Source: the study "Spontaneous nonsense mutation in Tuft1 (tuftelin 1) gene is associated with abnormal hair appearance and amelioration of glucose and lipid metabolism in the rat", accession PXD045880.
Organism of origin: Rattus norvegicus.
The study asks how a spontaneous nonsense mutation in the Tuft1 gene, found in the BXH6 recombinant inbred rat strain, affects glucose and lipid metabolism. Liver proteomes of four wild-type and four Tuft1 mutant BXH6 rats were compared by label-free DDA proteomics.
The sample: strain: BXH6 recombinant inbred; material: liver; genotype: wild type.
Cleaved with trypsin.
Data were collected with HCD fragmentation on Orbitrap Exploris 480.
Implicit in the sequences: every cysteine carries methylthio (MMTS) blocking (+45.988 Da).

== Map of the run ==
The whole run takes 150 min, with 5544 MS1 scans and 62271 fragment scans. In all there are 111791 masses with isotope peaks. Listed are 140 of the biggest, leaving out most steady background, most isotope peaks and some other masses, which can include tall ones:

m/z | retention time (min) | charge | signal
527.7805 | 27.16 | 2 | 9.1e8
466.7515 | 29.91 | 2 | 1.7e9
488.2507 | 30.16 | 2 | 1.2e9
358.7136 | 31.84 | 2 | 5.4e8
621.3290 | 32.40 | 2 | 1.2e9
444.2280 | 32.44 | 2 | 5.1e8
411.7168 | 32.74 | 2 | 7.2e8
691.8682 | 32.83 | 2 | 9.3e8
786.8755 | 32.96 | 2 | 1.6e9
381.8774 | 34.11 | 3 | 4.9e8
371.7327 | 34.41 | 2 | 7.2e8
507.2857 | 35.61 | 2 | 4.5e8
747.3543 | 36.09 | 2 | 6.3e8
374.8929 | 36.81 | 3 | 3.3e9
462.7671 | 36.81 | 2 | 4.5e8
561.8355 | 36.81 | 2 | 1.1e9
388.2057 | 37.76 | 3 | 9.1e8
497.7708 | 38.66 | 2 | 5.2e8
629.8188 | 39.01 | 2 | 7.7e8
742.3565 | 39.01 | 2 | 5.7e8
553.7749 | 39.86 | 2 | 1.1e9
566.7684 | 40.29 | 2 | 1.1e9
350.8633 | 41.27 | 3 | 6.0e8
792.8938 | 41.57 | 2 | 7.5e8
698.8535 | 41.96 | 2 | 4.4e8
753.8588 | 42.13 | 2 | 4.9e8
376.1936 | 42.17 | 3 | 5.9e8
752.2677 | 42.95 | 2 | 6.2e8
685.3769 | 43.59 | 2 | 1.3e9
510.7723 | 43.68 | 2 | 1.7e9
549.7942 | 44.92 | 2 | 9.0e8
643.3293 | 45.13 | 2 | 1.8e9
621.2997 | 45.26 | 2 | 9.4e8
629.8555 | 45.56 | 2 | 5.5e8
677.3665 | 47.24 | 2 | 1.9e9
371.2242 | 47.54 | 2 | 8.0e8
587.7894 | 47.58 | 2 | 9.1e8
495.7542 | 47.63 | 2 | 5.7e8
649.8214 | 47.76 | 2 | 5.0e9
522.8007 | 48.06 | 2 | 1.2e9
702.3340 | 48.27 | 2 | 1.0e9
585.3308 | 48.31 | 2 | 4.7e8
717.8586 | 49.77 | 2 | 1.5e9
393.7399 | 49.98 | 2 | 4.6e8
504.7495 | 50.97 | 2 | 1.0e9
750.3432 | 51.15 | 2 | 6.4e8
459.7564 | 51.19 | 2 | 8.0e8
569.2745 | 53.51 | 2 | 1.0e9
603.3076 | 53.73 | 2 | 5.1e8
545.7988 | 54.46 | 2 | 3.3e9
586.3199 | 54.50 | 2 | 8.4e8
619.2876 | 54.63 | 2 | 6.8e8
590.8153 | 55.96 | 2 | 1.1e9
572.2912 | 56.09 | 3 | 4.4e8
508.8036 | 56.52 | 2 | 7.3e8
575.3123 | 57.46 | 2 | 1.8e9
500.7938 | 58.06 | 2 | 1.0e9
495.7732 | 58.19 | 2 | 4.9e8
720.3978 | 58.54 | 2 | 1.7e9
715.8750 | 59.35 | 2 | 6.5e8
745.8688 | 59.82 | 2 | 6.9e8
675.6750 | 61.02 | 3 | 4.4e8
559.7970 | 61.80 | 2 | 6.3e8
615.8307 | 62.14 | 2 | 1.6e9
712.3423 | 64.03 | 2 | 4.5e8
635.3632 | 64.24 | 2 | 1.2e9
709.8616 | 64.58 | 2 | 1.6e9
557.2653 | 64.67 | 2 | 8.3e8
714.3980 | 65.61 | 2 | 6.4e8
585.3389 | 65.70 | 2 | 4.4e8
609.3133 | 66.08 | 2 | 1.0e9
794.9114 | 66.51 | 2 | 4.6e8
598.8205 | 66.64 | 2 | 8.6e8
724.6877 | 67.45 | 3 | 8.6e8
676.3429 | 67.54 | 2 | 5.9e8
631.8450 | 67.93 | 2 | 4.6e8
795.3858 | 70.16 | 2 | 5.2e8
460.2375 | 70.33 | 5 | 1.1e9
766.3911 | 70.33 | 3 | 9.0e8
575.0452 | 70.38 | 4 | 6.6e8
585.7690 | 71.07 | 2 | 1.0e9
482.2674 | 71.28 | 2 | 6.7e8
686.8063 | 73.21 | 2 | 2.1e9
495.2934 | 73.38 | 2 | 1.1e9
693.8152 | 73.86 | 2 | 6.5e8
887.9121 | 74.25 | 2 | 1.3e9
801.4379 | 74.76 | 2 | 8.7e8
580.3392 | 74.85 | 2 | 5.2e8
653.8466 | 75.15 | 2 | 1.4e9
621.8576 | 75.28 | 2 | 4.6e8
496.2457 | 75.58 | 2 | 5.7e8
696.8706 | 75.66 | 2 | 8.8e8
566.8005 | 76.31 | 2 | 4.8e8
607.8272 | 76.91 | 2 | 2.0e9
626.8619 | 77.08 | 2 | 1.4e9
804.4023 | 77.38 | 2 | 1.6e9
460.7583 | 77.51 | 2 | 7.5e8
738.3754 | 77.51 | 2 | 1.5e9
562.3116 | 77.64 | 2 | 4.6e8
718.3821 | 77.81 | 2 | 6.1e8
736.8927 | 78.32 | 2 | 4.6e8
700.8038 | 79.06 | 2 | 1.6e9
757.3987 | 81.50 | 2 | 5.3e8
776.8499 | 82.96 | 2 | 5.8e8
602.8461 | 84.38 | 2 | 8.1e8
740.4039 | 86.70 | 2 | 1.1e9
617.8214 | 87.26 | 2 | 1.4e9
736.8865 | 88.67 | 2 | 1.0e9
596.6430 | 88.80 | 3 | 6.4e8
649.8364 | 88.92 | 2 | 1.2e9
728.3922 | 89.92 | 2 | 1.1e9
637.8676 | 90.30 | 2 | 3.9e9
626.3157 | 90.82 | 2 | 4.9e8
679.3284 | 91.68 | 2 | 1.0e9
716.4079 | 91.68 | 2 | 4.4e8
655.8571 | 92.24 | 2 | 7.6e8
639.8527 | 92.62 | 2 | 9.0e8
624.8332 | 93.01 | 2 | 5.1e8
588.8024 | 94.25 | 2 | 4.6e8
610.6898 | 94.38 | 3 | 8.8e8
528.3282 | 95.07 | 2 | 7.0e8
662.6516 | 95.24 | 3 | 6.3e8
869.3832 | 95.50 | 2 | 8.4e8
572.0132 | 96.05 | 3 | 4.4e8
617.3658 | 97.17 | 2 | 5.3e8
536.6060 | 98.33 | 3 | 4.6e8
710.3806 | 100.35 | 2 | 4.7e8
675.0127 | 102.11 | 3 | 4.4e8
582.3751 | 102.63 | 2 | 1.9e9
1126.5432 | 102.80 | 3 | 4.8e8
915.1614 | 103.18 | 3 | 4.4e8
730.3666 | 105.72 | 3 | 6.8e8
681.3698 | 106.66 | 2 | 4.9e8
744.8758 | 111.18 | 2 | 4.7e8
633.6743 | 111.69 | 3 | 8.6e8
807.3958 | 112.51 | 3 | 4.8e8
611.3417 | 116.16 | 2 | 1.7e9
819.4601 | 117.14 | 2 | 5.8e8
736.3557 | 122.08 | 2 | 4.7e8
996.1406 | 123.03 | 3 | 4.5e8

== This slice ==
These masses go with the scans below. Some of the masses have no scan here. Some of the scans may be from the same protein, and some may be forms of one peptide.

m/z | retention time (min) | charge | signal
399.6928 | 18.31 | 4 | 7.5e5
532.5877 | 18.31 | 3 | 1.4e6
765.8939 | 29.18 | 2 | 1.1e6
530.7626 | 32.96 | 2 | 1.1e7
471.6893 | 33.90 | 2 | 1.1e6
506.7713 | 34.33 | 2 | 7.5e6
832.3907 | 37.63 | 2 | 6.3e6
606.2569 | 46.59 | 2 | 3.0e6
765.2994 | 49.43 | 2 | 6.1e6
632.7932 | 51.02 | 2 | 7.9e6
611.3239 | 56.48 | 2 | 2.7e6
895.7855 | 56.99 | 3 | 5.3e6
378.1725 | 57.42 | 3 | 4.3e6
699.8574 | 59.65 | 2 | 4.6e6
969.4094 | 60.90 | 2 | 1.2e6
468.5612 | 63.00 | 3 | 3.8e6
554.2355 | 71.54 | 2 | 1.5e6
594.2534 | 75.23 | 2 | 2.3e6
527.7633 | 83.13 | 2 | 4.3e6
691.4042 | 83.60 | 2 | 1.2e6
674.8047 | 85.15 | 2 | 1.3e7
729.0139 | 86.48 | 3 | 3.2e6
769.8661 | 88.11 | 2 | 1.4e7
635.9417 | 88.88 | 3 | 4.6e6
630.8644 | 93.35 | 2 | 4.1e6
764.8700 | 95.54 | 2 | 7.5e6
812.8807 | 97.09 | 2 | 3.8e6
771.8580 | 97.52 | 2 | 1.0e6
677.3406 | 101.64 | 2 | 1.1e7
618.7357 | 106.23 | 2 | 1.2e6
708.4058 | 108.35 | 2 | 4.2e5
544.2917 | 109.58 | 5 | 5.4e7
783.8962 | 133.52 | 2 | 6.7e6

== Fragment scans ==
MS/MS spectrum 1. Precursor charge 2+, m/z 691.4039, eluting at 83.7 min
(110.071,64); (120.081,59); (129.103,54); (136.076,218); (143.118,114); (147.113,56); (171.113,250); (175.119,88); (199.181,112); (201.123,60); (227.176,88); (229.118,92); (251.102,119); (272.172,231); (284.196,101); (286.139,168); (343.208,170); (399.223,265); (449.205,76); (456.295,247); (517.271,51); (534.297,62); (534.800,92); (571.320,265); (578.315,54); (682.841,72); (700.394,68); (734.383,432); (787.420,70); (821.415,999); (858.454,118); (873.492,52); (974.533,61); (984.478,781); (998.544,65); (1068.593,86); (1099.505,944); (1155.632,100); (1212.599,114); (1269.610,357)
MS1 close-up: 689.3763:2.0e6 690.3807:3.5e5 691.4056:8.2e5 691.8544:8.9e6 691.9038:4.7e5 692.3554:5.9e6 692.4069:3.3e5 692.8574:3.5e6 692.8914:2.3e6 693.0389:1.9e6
Peak identities:
147.113 → y1
700.394 → y6
787.420 → y7
858.454 → y8
1068.593 → y10
534.800 → y10^2
1155.632 → y11
578.315 → y11^2
227.176 → b2
129.103 → y1-H2O
199.181 → a2
Plausible peptides:
1. LISPLASPVDEIK (90%)
Likely interfering peptide: LGLDYSYDLAPR, 2+, precursor 691.85. Ions: b2 171.113, y1 175.119, y2 272.172, b3 284.196, y3 343.208, b4 399.223, y4 456.295, y5 571.320, y6 734.383, y7 821.415, y8 984.478, y9 1099.505, y11 1269.610

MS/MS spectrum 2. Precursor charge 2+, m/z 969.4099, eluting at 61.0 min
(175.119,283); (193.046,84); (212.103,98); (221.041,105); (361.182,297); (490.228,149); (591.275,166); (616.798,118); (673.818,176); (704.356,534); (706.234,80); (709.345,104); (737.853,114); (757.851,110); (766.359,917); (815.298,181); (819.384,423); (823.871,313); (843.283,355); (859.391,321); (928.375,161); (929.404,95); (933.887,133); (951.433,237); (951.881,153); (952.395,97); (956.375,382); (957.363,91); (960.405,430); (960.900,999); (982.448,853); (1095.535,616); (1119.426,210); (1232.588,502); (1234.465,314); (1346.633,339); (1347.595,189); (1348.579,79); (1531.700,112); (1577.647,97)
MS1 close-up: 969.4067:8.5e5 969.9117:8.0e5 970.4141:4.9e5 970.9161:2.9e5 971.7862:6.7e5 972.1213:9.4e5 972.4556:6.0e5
Peak identities:
175.119 → y1
361.182 → y3
490.228 → y4
591.275 → y5
704.356 → y6
819.384 → y7
982.448 → y8
1095.535 → y9
1232.588 → y10
616.798 → y10^2
1346.633 → y11
673.818 → y11^2
709.345 → y12^2
737.853 → y13^2
1531.700 → y14
766.359 → y14^2
823.871 → y15^2
859.391 → y16^2
933.887 → y17^2
221.041 → b2
706.234 → b8
843.283 → b9
956.375 → b10
1119.426 → b11
1234.465 → b12
1577.647 → b15
757.851 → y14-NH3^2
193.046 → a2
928.375 → a10
960.405 → prec-H2O^2
960.900 → prec-NH3^2
Plausible peptides:
1. ACADGGANHLYDLTEGER (99%)

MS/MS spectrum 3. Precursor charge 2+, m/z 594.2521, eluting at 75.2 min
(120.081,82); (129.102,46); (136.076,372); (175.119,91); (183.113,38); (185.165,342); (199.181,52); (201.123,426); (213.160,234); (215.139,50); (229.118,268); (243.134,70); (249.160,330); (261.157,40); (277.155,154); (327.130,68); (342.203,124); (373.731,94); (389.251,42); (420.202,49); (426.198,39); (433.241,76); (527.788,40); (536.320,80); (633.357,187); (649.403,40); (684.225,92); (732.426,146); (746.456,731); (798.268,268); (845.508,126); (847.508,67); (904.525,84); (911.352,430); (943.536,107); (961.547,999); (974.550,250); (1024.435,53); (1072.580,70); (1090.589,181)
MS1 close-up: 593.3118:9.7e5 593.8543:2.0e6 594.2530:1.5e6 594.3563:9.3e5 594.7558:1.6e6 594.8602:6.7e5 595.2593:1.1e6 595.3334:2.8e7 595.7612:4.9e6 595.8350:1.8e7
Peak identities:
175.119 → y1
420.202 → y3
684.225 → y5
798.268 → y6
911.352 → y7
1024.435 → y8
277.155 → b2
249.160 → a2
136.076 → immonium Y
Plausible peptides:
1. YLLNCDNMR (99%)
Likely interfering peptide: VLELVSITANK, 2+, precursor 593.86. Ions: b2 213.160, y2 261.157, b3 342.203, y4 433.241, y6 633.357, y7 732.426, y8 845.508, y9 974.550

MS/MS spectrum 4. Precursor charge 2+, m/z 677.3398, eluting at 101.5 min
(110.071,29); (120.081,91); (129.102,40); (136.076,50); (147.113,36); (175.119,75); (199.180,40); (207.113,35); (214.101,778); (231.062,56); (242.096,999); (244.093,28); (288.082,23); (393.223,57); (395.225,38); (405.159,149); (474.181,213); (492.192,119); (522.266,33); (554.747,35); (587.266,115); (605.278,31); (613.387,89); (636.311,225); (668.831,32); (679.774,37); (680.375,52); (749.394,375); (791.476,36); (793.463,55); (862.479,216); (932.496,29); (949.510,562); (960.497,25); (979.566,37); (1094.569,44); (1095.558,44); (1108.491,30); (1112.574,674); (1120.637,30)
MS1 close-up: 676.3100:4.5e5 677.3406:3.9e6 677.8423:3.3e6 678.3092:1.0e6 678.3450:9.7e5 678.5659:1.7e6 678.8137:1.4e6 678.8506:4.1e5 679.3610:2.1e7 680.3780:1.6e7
Peak identities:
147.113 → y1
395.225 → y3
680.375 → y5
793.463 → y6
979.566 → y8
231.062 → b2
288.082 → b3
129.102 → y1-H2O
668.831 → prec-NH3^2
120.081 → immonium F
Plausible peptides:
1. DDGSSVIWVTFK (90%)

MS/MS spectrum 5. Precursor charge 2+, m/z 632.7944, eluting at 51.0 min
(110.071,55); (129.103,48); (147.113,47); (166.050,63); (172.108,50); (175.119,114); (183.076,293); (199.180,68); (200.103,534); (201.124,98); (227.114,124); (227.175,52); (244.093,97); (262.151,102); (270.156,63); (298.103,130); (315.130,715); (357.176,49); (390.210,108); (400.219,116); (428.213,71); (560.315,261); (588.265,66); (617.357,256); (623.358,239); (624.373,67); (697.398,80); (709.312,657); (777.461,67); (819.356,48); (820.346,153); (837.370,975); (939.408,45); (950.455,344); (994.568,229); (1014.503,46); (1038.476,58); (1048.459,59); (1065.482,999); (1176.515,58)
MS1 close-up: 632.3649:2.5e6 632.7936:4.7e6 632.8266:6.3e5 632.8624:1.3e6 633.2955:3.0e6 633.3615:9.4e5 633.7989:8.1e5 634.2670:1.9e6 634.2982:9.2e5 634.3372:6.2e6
Peak identities:
175.119 → y1
262.151 → y2
390.210 → y3
560.315 → y5
709.312 → y6
837.370 → y7
950.455 → y8
1065.482 → y9
200.103 → b2
315.130 → b3
428.213 → b4
819.356 → y7-H2O
820.346 → y7-NH3
1048.459 → y9-NH3
1176.515 → y10-NH3
588.265 → y10-H2O^2
183.076 → b2-NH3
298.103 → b3-NH3
172.108 → a2
400.219 → a4
244.093 → internal QD
357.176 → internal QDI
Plausible peptides:
1. AQDIQCGLQSR (99%)

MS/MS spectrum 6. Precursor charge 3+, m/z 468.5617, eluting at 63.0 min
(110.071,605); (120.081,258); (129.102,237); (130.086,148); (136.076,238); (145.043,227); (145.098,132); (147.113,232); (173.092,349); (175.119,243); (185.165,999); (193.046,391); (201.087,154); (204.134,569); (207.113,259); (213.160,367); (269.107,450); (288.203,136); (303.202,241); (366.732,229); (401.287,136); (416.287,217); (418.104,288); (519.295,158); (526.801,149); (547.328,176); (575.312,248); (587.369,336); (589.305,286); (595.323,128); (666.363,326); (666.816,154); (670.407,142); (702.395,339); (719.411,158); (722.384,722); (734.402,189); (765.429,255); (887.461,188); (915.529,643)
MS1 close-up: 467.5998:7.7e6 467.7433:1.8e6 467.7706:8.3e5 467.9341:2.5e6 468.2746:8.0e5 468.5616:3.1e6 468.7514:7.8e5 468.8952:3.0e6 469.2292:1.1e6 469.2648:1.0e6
Peak identities:
147.113 → y1
204.134 → y2
303.202 → y3
416.287 → y4
547.328 → y5
719.411 → y7
915.529 → y9
526.801 → y10^2
666.816 → y12^2
129.102 → y1-H2O
130.086 → y1-NH3
193.046 → a2
418.104 → internal CMH
110.071 → immonium H
Plausible peptides:
1. ACMHPVTAMLVGK (99%)

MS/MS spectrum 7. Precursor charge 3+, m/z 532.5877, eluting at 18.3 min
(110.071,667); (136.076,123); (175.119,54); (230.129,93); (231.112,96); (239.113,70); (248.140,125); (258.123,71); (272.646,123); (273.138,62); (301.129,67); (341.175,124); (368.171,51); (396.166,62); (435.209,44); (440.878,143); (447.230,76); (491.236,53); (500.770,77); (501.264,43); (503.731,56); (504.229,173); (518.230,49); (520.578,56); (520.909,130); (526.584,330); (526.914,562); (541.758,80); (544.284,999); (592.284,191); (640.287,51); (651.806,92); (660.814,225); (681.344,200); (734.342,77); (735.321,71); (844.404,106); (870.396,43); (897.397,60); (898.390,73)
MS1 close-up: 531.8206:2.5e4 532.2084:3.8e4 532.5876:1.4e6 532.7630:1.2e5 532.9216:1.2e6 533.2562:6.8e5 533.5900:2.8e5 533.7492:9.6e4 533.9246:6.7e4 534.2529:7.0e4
Peak identities:
175.119 → y1
447.230 → y4
544.284 → y5
272.646 → y5^2
681.344 → y6
341.175 → y6^2
844.404 → y7
491.236 → y8^2
541.758 → y9^2
592.284 → y10^2
660.814 → y11^2
440.878 → y11^3
734.342 → y12^2
651.806 → y11-H2O^2
258.123 → b2-H2O
396.166 → b3-NH3
735.321 → b6-NH3
897.397 → b7-H2O
898.390 → b7-NH3
518.230 → b8-NH3^2
248.140 → a2
526.584 → prec-H2O^3
526.914 → prec-NH3^3
239.113 → internal HT
301.129 → internal HY
110.071 → immonium H
136.076 → immonium Y
Plausible peptides:
1. QFHTTHYHPSNAR (99%)

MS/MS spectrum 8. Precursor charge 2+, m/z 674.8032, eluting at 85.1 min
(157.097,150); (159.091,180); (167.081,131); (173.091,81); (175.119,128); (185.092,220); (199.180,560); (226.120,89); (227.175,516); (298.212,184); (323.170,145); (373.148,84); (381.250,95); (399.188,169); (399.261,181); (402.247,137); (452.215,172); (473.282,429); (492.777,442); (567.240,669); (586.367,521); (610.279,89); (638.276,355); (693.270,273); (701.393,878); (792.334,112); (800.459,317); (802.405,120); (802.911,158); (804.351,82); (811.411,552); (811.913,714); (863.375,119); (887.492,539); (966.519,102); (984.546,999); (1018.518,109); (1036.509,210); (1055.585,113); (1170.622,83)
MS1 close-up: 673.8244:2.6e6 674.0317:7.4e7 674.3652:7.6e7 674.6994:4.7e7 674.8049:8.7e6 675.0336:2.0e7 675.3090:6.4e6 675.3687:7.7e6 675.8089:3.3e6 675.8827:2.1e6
Peak identities:
693.270 → y6
792.334 → y7
863.375 → y8
373.148 → b3
159.091 → immonium W
Plausible peptides:
1. GEWLAVPCQDGK (90%)

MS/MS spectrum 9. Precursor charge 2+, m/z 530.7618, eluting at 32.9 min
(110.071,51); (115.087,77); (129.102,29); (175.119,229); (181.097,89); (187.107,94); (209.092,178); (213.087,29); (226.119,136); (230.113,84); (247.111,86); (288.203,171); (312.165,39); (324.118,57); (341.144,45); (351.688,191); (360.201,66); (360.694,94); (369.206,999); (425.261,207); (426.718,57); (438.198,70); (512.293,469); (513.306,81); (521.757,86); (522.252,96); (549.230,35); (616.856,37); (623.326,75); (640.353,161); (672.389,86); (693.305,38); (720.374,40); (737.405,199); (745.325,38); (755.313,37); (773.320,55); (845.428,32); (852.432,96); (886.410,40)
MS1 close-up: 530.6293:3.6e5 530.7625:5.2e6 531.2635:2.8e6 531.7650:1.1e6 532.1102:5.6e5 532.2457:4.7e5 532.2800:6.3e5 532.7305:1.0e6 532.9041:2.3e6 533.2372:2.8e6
Peak identities:
175.119 → y1
288.203 → y2
425.261 → y3
512.293 → y4
640.353 → y5
737.405 → y6
369.206 → y6^2
852.432 → y7
426.718 → y7^2
209.092 → b2
324.118 → b3
549.230 → b5
773.320 → b7
886.410 → b8
623.326 → y5-NH3
312.165 → y5-NH3^2
720.374 → y6-NH3
360.201 → y6-H2O^2
360.694 → y6-NH3^2
755.313 → b7-H2O
181.097 → a2
745.325 → a7
521.757 → prec-H2O^2
522.252 → prec-NH3^2
213.087 → internal PD
226.119 → internal PQ
341.144 → internal DPQ
438.198 → internal PDPQ
110.071 → immonium H
Plausible peptides:
1. (-17.03)-QPDPQSHLR (99%)

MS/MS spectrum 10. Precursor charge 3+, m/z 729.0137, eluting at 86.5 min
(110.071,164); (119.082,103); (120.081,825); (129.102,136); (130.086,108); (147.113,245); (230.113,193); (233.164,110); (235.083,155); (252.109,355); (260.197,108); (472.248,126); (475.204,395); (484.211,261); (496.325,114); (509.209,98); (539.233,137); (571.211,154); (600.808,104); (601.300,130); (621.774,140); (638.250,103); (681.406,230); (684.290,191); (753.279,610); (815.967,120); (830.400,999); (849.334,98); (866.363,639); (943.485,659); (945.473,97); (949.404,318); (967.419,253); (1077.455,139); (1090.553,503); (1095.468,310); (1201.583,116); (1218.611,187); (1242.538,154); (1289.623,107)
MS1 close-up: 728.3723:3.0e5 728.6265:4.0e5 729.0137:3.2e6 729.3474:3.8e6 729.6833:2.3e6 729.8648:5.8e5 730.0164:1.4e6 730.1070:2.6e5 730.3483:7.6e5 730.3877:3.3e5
Peak identities:
147.113 → y1
260.197 → y2
496.325 → y4
681.406 → y6
830.400 → y7
943.485 → y8
472.248 → y8^2
1090.553 → y9
1218.611 → y10
252.109 → b2
509.209 → b4
638.250 → b5
753.279 → b6
866.363 → b7
967.419 → b8
484.211 → b8^2
1095.468 → b9
1242.538 → b10
621.774 → b10^2
129.102 → y1-H2O
130.086 → y1-NH3
1201.583 → y10-NH3
601.300 → y10-NH3^2
235.083 → b2-NH3
849.334 → b7-NH3
949.404 → b8-H2O
475.204 → b8-H2O^2
1077.455 → b9-H2O
539.233 → b9-H2O^2
230.113 → internal TQ
110.071 → immonium H
120.081 → immonium F
Plausible peptides:
1. NHQEEDLTQFLCANHVLK (95%)

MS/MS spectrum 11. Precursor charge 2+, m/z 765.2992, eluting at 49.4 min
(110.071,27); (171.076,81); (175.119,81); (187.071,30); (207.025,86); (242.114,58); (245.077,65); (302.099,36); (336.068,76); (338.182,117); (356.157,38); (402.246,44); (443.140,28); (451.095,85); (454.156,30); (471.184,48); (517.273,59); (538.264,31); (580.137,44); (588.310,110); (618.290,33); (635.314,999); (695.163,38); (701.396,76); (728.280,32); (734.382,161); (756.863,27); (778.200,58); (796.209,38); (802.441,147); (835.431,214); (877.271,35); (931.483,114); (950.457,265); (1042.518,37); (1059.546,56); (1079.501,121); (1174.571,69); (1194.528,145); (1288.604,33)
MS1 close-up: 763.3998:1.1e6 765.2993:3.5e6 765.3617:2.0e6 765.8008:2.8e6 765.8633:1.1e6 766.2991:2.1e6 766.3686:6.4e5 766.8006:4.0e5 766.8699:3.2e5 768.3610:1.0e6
Peak identities:
175.119 → y1
338.182 → y2
538.264 → y4
635.314 → y5
734.382 → y6
835.431 → y7
950.457 → y8
1079.501 → y9
1194.528 → y10
207.025 → b2
336.068 → b3
451.095 → b4
580.137 → b5
695.163 → b6
796.209 → b7
618.290 → y5-NH3
778.200 → b7-H2O
877.271 → b8-H2O
187.071 → internal GE
245.077 → internal ED
302.099 → internal GED
Plausible peptides:
1. CGEDEDTVPAEYR (99%)

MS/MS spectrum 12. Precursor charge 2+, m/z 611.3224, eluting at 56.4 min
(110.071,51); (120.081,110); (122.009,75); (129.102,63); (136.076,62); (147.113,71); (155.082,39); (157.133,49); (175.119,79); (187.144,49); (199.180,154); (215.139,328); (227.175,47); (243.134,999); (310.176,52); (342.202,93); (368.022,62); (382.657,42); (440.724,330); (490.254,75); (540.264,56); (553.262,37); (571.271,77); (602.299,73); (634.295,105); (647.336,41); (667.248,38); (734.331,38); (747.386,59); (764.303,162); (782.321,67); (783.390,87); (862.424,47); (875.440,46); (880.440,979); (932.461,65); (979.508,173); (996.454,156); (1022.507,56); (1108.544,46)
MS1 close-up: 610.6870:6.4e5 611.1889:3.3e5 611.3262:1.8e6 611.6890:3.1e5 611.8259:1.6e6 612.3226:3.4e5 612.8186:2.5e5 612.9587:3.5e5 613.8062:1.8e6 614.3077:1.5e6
Peak identities:
147.113 → y1
310.176 → y2
540.264 → y4
783.390 → y7
880.440 → y8
440.724 → y8^2
979.508 → y9
490.254 → y9^2
1108.544 → y10
243.134 → b2
342.202 → b3
129.102 → y1-H2O
862.424 → y8-H2O
215.139 → a2
155.082 → internal PG
571.271 → internal PGSVTE
136.076 → immonium Y
Plausible peptides:
1. IEVPGSVTEYK (99%)

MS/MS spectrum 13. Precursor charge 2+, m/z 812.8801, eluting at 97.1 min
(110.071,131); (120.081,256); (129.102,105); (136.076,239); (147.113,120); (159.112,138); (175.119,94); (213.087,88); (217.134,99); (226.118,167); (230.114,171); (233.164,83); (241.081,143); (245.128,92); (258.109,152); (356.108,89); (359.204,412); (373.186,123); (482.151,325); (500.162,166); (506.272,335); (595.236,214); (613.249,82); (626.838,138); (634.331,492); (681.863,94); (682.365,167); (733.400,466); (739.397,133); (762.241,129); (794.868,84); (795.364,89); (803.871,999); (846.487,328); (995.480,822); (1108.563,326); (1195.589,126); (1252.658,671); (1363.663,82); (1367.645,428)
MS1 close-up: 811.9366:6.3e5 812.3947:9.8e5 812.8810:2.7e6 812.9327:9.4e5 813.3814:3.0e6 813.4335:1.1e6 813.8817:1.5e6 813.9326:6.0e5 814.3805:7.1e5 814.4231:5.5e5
Peak identities:
175.119 → y1
359.204 → y3
506.272 → y4
634.331 → y5
733.400 → y6
846.487 → y7
995.480 → y8
1108.563 → y9
1195.589 → y10
1367.645 → y12
258.109 → b2
241.081 → b2-NH3
356.108 → b3-NH3
500.162 → b5-NH3
613.249 → b6-NH3
762.241 → b7-NH3
230.114 → a2
803.871 → prec-H2O^2
217.134 → internal FP-CO
245.128 → internal FP
373.186 → internal QFP
120.081 → immonium F
Plausible peptides:
1. QEDGSLCLVQFPSR (99%)

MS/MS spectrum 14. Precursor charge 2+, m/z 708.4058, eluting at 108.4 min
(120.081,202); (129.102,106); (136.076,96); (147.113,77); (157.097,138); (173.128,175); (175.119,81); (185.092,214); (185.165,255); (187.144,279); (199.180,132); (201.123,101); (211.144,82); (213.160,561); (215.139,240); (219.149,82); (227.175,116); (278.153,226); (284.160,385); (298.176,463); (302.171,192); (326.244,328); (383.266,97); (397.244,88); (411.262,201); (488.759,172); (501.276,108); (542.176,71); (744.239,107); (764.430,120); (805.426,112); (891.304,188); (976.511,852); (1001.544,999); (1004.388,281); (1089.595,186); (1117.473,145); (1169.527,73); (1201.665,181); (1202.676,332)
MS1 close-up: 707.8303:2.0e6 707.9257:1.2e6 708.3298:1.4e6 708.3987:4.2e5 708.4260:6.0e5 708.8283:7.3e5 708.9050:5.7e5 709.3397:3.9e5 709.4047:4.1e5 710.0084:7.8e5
Peak identities:
175.119 → y1
805.426 → y7
1001.544 → y9
501.276 → y9^2
1201.665 → y11
215.139 → b2
302.171 → b3
284.160 → b3-H2O
397.244 → b4-H2O
187.144 → a2
298.176 → internal SIP
411.262 → internal LSIP
Plausible peptides:
1. TLSIPVSLLMGER (90%)

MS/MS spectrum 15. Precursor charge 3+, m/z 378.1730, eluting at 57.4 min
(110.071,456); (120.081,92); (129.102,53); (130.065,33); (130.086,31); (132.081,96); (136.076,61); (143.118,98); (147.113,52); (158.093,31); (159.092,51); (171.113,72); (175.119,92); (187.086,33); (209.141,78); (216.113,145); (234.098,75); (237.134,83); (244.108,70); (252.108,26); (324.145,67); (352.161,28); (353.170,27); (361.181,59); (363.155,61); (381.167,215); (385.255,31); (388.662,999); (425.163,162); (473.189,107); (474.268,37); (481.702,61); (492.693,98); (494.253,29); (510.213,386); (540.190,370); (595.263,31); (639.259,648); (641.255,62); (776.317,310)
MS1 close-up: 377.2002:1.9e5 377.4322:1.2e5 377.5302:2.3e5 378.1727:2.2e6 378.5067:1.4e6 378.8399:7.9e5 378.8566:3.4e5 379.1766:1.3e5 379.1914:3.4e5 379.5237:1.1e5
Peak identities:
175.119 → y1
425.163 → y3
540.190 → y4
639.259 → y5
776.317 → y6
388.662 → y6^2
481.702 → y7^2
510.213 → y8^2
171.113 → b2
494.253 → b4
158.093 → y1-NH3
473.189 → y7-NH3^2
143.118 → a2
209.141 → internal HV-CO
216.113 → internal GW-CO
237.134 → internal HV
244.108 → internal GW
324.145 → internal WH
352.161 → internal HVD
381.167 → internal GWH
110.071 → immonium H
159.092 → immonium W
Plausible peptides:
1. LGWHVDCTR (99%)

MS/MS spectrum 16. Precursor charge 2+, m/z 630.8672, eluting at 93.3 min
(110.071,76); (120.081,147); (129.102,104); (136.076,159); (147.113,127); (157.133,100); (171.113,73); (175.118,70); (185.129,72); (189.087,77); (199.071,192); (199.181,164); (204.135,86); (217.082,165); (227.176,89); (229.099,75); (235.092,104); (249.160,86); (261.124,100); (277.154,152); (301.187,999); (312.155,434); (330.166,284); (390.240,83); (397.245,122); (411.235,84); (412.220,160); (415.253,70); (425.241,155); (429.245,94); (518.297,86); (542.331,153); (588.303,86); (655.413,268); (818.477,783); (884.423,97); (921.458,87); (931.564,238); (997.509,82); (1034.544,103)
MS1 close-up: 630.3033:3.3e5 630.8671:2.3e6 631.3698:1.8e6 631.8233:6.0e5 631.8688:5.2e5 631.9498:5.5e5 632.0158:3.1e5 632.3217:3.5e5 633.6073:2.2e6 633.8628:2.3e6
Peak identities:
147.113 → y1
204.135 → y2
301.187 → y3
429.245 → y4
542.331 → y5
655.413 → y6
818.477 → y7
931.564 → y8
217.082 → b2
330.166 → b3
129.102 → y1-H2O
411.235 → y4-H2O
412.220 → y4-NH3
199.071 → b2-H2O
312.155 → b3-H2O
425.241 → b4-H2O
588.303 → b5-H2O
189.087 → a2
199.181 → internal LI-CO
227.176 → internal LI
249.160 → internal IY-CO
277.154 → internal IY
390.240 → internal LIY
518.297 → internal YLLQ
136.076 → immonium Y
Plausible peptides:
1. ESLIYLLQPGK (99%)

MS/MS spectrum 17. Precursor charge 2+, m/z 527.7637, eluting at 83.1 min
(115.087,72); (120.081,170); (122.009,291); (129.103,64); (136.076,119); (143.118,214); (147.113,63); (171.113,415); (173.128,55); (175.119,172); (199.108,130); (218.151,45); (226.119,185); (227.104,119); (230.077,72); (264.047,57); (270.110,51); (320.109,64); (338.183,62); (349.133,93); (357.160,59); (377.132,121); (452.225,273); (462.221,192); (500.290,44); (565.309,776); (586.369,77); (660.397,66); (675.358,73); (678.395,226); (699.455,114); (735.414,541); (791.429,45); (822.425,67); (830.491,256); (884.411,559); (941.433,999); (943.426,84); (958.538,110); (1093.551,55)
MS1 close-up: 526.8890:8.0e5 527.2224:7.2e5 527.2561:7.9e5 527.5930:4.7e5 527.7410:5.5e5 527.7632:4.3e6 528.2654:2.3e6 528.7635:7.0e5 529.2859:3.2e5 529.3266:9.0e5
Peak identities:
175.119 → y1
338.183 → y2
452.225 → y3
565.309 → y4
678.395 → y5
735.414 → y6
884.411 → y7
941.433 → y8
171.113 → b2
320.109 → b3
377.132 → b4
143.118 → a2
349.133 → a4
264.047 → internal GCG
136.076 → immonium Y
Plausible peptides:
1. LGCGILNYR (99%)

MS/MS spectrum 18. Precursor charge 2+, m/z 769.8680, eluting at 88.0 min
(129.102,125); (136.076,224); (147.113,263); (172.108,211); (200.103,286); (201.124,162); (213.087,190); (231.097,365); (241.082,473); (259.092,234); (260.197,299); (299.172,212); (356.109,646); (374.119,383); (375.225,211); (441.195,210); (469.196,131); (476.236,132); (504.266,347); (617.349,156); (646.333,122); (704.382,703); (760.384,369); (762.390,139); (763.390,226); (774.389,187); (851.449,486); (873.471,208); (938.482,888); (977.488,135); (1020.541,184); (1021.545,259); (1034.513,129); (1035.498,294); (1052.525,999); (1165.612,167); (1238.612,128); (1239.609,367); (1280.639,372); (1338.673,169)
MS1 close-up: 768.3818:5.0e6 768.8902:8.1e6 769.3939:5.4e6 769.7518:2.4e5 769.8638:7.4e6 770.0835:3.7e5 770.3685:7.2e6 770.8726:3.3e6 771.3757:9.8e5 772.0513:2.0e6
Peak identities:
147.113 → y1
260.197 → y2
375.225 → y3
504.266 → y4
617.349 → y5
704.382 → y6
851.449 → y7
938.482 → y8
1052.525 → y9
1165.612 → y10
1280.639 → y11
259.092 → b2
374.119 → b3
129.102 → y1-H2O
1034.513 → y9-H2O
1035.498 → y9-NH3
241.082 → b2-H2O
356.109 → b3-H2O
469.196 → b4-H2O
231.097 → a2
201.124 → internal SI
Plausible peptides:
1. EEDLNSFSIEDLK (99%)
Likely interfering peptide: QAVSMFVQAVEEAK, 2+, precursor 768.90. Ions: b2 200.103, b3 299.172, y4 476.236, y8 873.471, y9 1020.541, y11 1238.612

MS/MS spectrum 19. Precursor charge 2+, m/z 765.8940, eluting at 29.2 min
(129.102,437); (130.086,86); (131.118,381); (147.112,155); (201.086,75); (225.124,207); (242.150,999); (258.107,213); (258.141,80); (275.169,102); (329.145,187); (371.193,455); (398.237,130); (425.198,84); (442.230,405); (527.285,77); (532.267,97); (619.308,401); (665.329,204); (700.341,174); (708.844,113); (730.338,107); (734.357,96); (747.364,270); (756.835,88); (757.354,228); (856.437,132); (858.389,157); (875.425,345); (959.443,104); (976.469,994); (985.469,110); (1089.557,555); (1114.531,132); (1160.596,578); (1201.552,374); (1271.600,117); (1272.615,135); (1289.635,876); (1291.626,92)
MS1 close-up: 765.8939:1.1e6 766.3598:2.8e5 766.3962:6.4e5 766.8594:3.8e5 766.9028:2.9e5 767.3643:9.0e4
Peak identities:
147.112 → y1
275.169 → y2
532.267 → y4
619.308 → y5
747.364 → y6
875.425 → y7
976.469 → y8
1089.557 → y9
1160.596 → y10
1289.635 → y11
242.150 → b2
371.193 → b3
442.230 → b4
129.102 → y1-H2O
130.086 → y1-NH3
258.141 → y2-NH3
730.338 → y6-NH3
858.389 → y7-NH3
959.443 → y8-NH3
1272.615 → y11-NH3
700.341 → y12-H2O^2
225.124 → b2-NH3
425.198 → b4-NH3
201.086 → internal EA
258.107 → internal QE
329.145 → internal QEA
Plausible peptides:
1. IQEALTQQSQEQK (99%)

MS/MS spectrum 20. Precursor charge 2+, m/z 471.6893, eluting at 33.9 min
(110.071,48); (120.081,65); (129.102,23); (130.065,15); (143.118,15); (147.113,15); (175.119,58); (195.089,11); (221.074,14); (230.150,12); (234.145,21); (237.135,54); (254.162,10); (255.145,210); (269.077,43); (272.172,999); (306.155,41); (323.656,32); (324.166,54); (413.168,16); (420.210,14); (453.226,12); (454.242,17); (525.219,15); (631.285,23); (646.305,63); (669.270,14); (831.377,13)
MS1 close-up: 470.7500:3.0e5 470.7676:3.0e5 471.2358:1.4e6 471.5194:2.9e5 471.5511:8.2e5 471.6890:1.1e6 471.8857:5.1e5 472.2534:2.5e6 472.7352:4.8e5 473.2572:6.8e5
Peak identities:
147.113 → y1
234.145 → y2
420.210 → y4
646.305 → y6
323.656 → y6^2
129.102 → y1-H2O
269.077 → a2
120.081 → immonium F
Plausible peptides:
1. FCPEADSK (90%)

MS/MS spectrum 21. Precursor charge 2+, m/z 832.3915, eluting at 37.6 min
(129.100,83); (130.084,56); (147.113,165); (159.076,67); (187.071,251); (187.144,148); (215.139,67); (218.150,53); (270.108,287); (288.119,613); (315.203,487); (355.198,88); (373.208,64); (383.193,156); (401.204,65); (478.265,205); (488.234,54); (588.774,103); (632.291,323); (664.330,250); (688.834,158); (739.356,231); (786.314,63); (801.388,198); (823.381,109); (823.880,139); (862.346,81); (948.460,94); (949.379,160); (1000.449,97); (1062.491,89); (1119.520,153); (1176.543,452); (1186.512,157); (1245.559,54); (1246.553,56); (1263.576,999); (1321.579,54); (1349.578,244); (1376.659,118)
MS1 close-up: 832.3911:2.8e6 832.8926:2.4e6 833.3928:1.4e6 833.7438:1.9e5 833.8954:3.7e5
Peak identities:
147.113 → y1
218.150 → y2
315.203 → y3
478.265 → y4
664.330 → y6
801.388 → y7
948.460 → y8
1062.491 → y9
1119.520 → y10
1176.543 → y11
588.774 → y11^2
1263.576 → y12
632.291 → y12^2
1376.659 → y13
688.834 → y13^2
739.356 → y14^2
187.071 → b2
288.119 → b3
401.204 → b4
488.234 → b5
1000.449 → b10
1186.512 → b12
1349.578 → b13
130.084 → y1-NH3
1245.559 → y12-H2O
1246.553 → y12-NH3
270.108 → b3-H2O
383.193 → b4-H2O
159.076 → a2
373.208 → a4
1321.579 → a13
823.381 → prec-H2O^2
823.880 → prec-NH3^2
187.144 → internal TI-CO
215.139 → internal TI
Plausible peptides:
1. GETISGGNFHGEYPAK (99%)

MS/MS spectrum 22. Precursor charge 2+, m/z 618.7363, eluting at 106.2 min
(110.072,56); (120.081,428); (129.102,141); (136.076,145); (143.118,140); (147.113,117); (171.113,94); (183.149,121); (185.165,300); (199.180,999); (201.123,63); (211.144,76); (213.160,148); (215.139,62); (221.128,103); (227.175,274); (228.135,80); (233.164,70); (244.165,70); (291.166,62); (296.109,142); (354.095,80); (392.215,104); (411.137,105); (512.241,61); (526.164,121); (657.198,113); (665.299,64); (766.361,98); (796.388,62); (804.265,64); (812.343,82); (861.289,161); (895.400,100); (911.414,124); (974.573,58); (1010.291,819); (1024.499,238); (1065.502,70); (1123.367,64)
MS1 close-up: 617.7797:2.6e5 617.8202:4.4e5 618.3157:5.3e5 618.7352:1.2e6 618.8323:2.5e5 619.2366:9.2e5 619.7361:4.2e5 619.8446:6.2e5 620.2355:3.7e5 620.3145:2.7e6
Peak identities:
147.113 → y1
296.109 → y2
411.137 → y3
526.164 → y4
657.198 → y5
804.265 → y6
861.289 → y7
1010.291 → y8
1123.367 → y9
227.175 → b2
129.102 → y1-H2O
199.180 → a2
354.095 → internal CGF
120.081 → immonium F
Plausible peptides:
1. LICGFMDDCK (99%)

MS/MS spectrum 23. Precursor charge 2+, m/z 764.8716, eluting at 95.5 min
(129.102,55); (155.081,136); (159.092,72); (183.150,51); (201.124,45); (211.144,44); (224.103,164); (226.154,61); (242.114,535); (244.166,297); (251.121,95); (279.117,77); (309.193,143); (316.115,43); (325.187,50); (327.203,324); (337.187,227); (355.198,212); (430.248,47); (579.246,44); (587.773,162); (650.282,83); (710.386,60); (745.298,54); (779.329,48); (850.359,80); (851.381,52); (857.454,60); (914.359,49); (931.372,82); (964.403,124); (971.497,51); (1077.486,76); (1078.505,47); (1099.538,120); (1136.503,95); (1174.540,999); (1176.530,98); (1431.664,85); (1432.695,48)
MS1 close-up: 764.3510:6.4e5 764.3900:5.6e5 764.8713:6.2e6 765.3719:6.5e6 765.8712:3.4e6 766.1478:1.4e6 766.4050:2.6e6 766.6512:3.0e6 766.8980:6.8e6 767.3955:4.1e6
Peak identities:
244.166 → y2
430.248 → y3
579.246 → y4
650.282 → y5
779.329 → y6
850.359 → y7
964.403 → y8
1077.486 → y9
1174.540 → y10
587.773 → y10^2
1431.664 → y13
155.081 → b2
242.114 → b3
355.198 → b4
129.102 → y1-H2O
226.154 → y2-H2O
224.103 → b3-H2O
337.187 → b4-H2O
327.203 → a4
183.150 → internal LP-CO
201.124 → internal SL
211.144 → internal LP
325.187 → internal PLN
159.092 → immonium W
Plausible peptides:
1. PGSLPLNAEACWPK (99%)

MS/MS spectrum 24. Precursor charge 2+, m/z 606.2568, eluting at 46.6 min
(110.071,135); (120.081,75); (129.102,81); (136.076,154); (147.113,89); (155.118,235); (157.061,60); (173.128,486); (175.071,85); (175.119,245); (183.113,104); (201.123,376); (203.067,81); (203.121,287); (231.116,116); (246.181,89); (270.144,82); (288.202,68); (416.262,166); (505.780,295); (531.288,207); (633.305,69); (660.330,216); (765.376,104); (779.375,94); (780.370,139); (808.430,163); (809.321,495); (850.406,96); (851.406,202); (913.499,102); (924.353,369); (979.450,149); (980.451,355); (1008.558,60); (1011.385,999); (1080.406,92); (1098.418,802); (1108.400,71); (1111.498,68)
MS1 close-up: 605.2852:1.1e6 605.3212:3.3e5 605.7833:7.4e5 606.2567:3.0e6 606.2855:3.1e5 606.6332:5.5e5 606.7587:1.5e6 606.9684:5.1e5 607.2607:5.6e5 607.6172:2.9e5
Peak identities:
175.119 → y1
288.202 → y2
416.262 → y3
531.288 → y4
660.330 → y5
809.321 → y6
924.353 → y7
1011.385 → y8
1098.418 → y9
201.123 → b2
1080.406 → y9-H2O
183.113 → b2-H2O
270.144 → b3-H2O
173.128 → a2
157.061 → internal SS-H2O
175.071 → internal SS
203.067 → internal SD
Plausible peptides:
1. LSSDCEDQIR (99%)

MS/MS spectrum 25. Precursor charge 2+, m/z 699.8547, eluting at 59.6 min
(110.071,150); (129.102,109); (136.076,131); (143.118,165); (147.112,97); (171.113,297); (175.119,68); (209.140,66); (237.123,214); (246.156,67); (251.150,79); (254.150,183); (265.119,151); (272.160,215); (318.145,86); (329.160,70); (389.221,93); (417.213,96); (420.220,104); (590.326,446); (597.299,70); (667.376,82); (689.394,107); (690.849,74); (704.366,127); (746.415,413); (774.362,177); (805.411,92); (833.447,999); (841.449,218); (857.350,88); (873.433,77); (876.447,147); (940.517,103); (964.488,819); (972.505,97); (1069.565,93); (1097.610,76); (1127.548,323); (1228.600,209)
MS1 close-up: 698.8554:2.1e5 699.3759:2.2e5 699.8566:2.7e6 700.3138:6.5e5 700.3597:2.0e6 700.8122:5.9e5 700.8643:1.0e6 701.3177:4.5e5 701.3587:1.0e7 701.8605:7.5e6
Peak identities:
175.119 → y1
420.220 → y4
590.326 → y6
689.394 → y7
746.415 → y8
833.447 → y9
964.488 → y10
1127.548 → y11
1228.600 → y12
171.113 → b2
272.160 → b3
254.150 → b3-H2O
417.213 → b4-H2O
143.118 → a2
690.849 → prec-H2O^2
237.123 → internal TY-CO
265.119 → internal TY
136.076 → immonium Y
Plausible peptides:
1. VATYMSGVGLTGSR (99%)

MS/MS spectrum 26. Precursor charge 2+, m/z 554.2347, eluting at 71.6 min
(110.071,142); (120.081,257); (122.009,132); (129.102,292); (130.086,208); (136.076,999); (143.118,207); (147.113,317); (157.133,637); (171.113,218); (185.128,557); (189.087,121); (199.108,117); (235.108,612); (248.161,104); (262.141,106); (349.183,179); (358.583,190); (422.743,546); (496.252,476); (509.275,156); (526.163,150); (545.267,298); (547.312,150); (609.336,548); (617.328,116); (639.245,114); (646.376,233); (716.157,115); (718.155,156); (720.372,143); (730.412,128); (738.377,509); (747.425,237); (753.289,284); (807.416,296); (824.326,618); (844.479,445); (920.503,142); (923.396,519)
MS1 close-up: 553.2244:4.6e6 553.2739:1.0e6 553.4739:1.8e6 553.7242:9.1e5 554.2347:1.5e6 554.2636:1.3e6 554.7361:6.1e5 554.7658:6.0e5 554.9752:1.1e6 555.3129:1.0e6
Peak identities:
349.183 → y3
496.252 → y4
609.336 → y5
738.377 → y6
720.372 → y6-H2O
122.009 → a1
120.081 → immonium F
136.076 → immonium Y
Plausible peptides:
1. CGYELFSSR (99%)

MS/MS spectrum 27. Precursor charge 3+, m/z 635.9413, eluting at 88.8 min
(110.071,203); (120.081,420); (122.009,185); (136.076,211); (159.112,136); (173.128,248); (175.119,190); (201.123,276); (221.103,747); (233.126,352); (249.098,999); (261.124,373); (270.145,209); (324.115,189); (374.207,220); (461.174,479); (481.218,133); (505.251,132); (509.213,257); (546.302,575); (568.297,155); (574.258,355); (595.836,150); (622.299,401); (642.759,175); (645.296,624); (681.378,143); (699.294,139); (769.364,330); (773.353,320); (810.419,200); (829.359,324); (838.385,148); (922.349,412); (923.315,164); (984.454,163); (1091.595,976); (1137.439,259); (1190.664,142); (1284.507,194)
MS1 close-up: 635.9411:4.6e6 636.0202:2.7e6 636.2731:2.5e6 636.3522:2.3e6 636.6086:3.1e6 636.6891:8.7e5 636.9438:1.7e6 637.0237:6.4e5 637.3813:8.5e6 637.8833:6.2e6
Peak identities:
175.119 → y1
324.115 → y2
461.174 → y3
574.258 → y4
645.296 → y5
773.353 → y6
922.349 → y7
1137.439 → y9
1284.507 → y10
642.759 → y10^2
699.294 → y11^2
829.359 → y13^2
249.098 → b2
509.213 → b4
622.299 → b5
769.364 → b6
984.454 → b8
838.385 → b7-H2O
221.103 → a2
481.218 → a4
233.126 → internal PY-CO
261.124 → internal PY
374.207 → internal PYL
110.071 → immonium H
120.081 → immonium F
136.076 → immonium Y
Plausible peptides:
1. (-17.03)-QHPYLFSQCQAIHCR (99%)

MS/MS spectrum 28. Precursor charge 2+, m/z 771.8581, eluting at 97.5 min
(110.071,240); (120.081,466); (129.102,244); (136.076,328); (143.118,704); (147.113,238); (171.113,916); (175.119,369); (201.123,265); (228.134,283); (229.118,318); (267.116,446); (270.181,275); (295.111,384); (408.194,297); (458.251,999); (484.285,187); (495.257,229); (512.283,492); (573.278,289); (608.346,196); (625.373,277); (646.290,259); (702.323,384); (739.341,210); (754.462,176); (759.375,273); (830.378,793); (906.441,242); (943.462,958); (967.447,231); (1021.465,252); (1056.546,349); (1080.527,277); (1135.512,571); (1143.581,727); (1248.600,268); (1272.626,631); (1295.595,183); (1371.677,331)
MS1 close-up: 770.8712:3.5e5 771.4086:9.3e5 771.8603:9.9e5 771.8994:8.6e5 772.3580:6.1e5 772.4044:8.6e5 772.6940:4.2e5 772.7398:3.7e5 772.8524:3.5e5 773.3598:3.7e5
Peak identities:
175.119 → y1
646.290 → y5
759.375 → y6
906.441 → y7
1021.465 → y8
1135.512 → y9
1248.600 → y10
295.111 → b2
408.194 → b3
267.116 → a2
120.081 → immonium F
Plausible peptides:
1. M(+15.99)FLNDFLNDQNR (99%)
Likely interfering peptide: AVVESLLQEDPWR, 2+, precursor 771.41. Ions: b2 171.113, b3 270.181, y3 458.251, y4 573.278, y5 702.323, y6 830.378, y7 943.462, y8 1056.546, y9 1143.581, y10 1272.626

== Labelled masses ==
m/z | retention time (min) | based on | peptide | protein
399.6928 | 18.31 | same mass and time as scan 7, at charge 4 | QFHTTHYHPSNAR | Pitrm1
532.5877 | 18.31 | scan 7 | QFHTTHYHPSNAR | Pitrm1
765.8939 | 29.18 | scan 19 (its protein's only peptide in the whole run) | IQEALTQQSQEQK | Ccdc91 (rests on one peptide)
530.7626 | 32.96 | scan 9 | (-17.03)-QPDPQSHLR | Cast
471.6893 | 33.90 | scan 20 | FCPEADSK | Glg1
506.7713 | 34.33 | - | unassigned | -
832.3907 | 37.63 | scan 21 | GETISGGNFHGEYPAK | Hal
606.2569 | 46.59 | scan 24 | LSSDCEDQIR | Glg1
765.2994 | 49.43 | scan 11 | CGEDEDTVPAEYR | Cast
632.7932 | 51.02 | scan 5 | AQDIQCGLQSR | Nudcd2
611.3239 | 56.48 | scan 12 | IEVPGSVTEYK | Mpi
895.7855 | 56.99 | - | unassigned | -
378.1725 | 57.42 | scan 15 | LGWHVDCTR | Paqr9
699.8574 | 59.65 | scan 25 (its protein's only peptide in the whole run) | VATYMSGVGLTGSR | Nudt14 (rests on one peptide)
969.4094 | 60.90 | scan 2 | ACADGGANHLYDLTEGER | Tpk1
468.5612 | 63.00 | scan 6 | ACMHPVTAMLVGK | Lta4h
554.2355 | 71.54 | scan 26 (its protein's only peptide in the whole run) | CGYELFSSR | Msrb1 (rests on one peptide)
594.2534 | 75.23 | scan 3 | YLLNCDNMR | Pitrm1
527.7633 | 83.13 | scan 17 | LGCGILNYR | Pitrm1
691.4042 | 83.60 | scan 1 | LISPLASPVDEIK | Ahctf1
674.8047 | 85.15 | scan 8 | GEWLAVPCQDGK | Hal
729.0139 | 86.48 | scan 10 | NHQEEDLTQFLCANHVLK | Cnpy3
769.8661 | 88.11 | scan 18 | EEDLNSFSIEDLK | Lta4h
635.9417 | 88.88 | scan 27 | (-17.03)-QHPYLFSQCQAIHCR | Lta4h
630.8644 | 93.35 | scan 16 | ESLIYLLQPGK | Tpk1
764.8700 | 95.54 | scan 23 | PGSLPLNAEACWPK | Hmgcs1
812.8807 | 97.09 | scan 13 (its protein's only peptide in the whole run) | QEDGSLCLVQFPSR | Srp19 (rests on one peptide)
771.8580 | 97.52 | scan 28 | M(+15.99)FLNDFLNDQNR | Hmgcs1
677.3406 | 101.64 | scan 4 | DDGSSVIWVTFK | Cotl1
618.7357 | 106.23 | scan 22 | LICGFMDDCK | Glg1
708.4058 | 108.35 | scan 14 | TLSIPVSLLMGER | Gaa
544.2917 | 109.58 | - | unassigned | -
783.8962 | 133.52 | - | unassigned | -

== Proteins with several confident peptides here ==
- Scans 2 and 16: 2 peptides of Thiamine pyrophosphokinase (Tpk1, A0A9K3Y7A3). These scans cover residues 43-60 and 159-169 of its 243 residues.
- Scans 3, 7 and 17: 3 peptides of Presequence protease, mitochondrial (Pitrm1, A0A0G2K6D5). These scans cover residues 251-263, 624-632 and 770-778 of its 1035 residues.
- Scans 6, 18 and 27: 3 peptides of Leukotriene A-4 hydrolase (Lta4h, P30349). These scans cover residues 128-142, 481-493 and 594-606 of its 611 residues.
- Scans 8 and 21: 2 peptides of Histidine ammonia-lyase (Hal, P21213). These scans cover residues 10-21 and 436-451 of its 657 residues.
- Scans 9 and 11: 2 peptides of Calpastatin (Cast, P27321). These scans cover residues 339-347 and 365-377 of its 713 residues.
- Scans 20, 22 and 24: 3 peptides of Golgi apparatus protein 1 (Glg1, Q62638). These scans cover residues 225-234, 883-890 and 972-981 of its 1171 residues.
- Scans 23 and 28: 2 peptides of Hydroxymethylglutaryl-CoA synthase, cytoplasmic (Hmgcs1, P17425). These scans cover residues 2-15 and 278-289 of its 520 residues.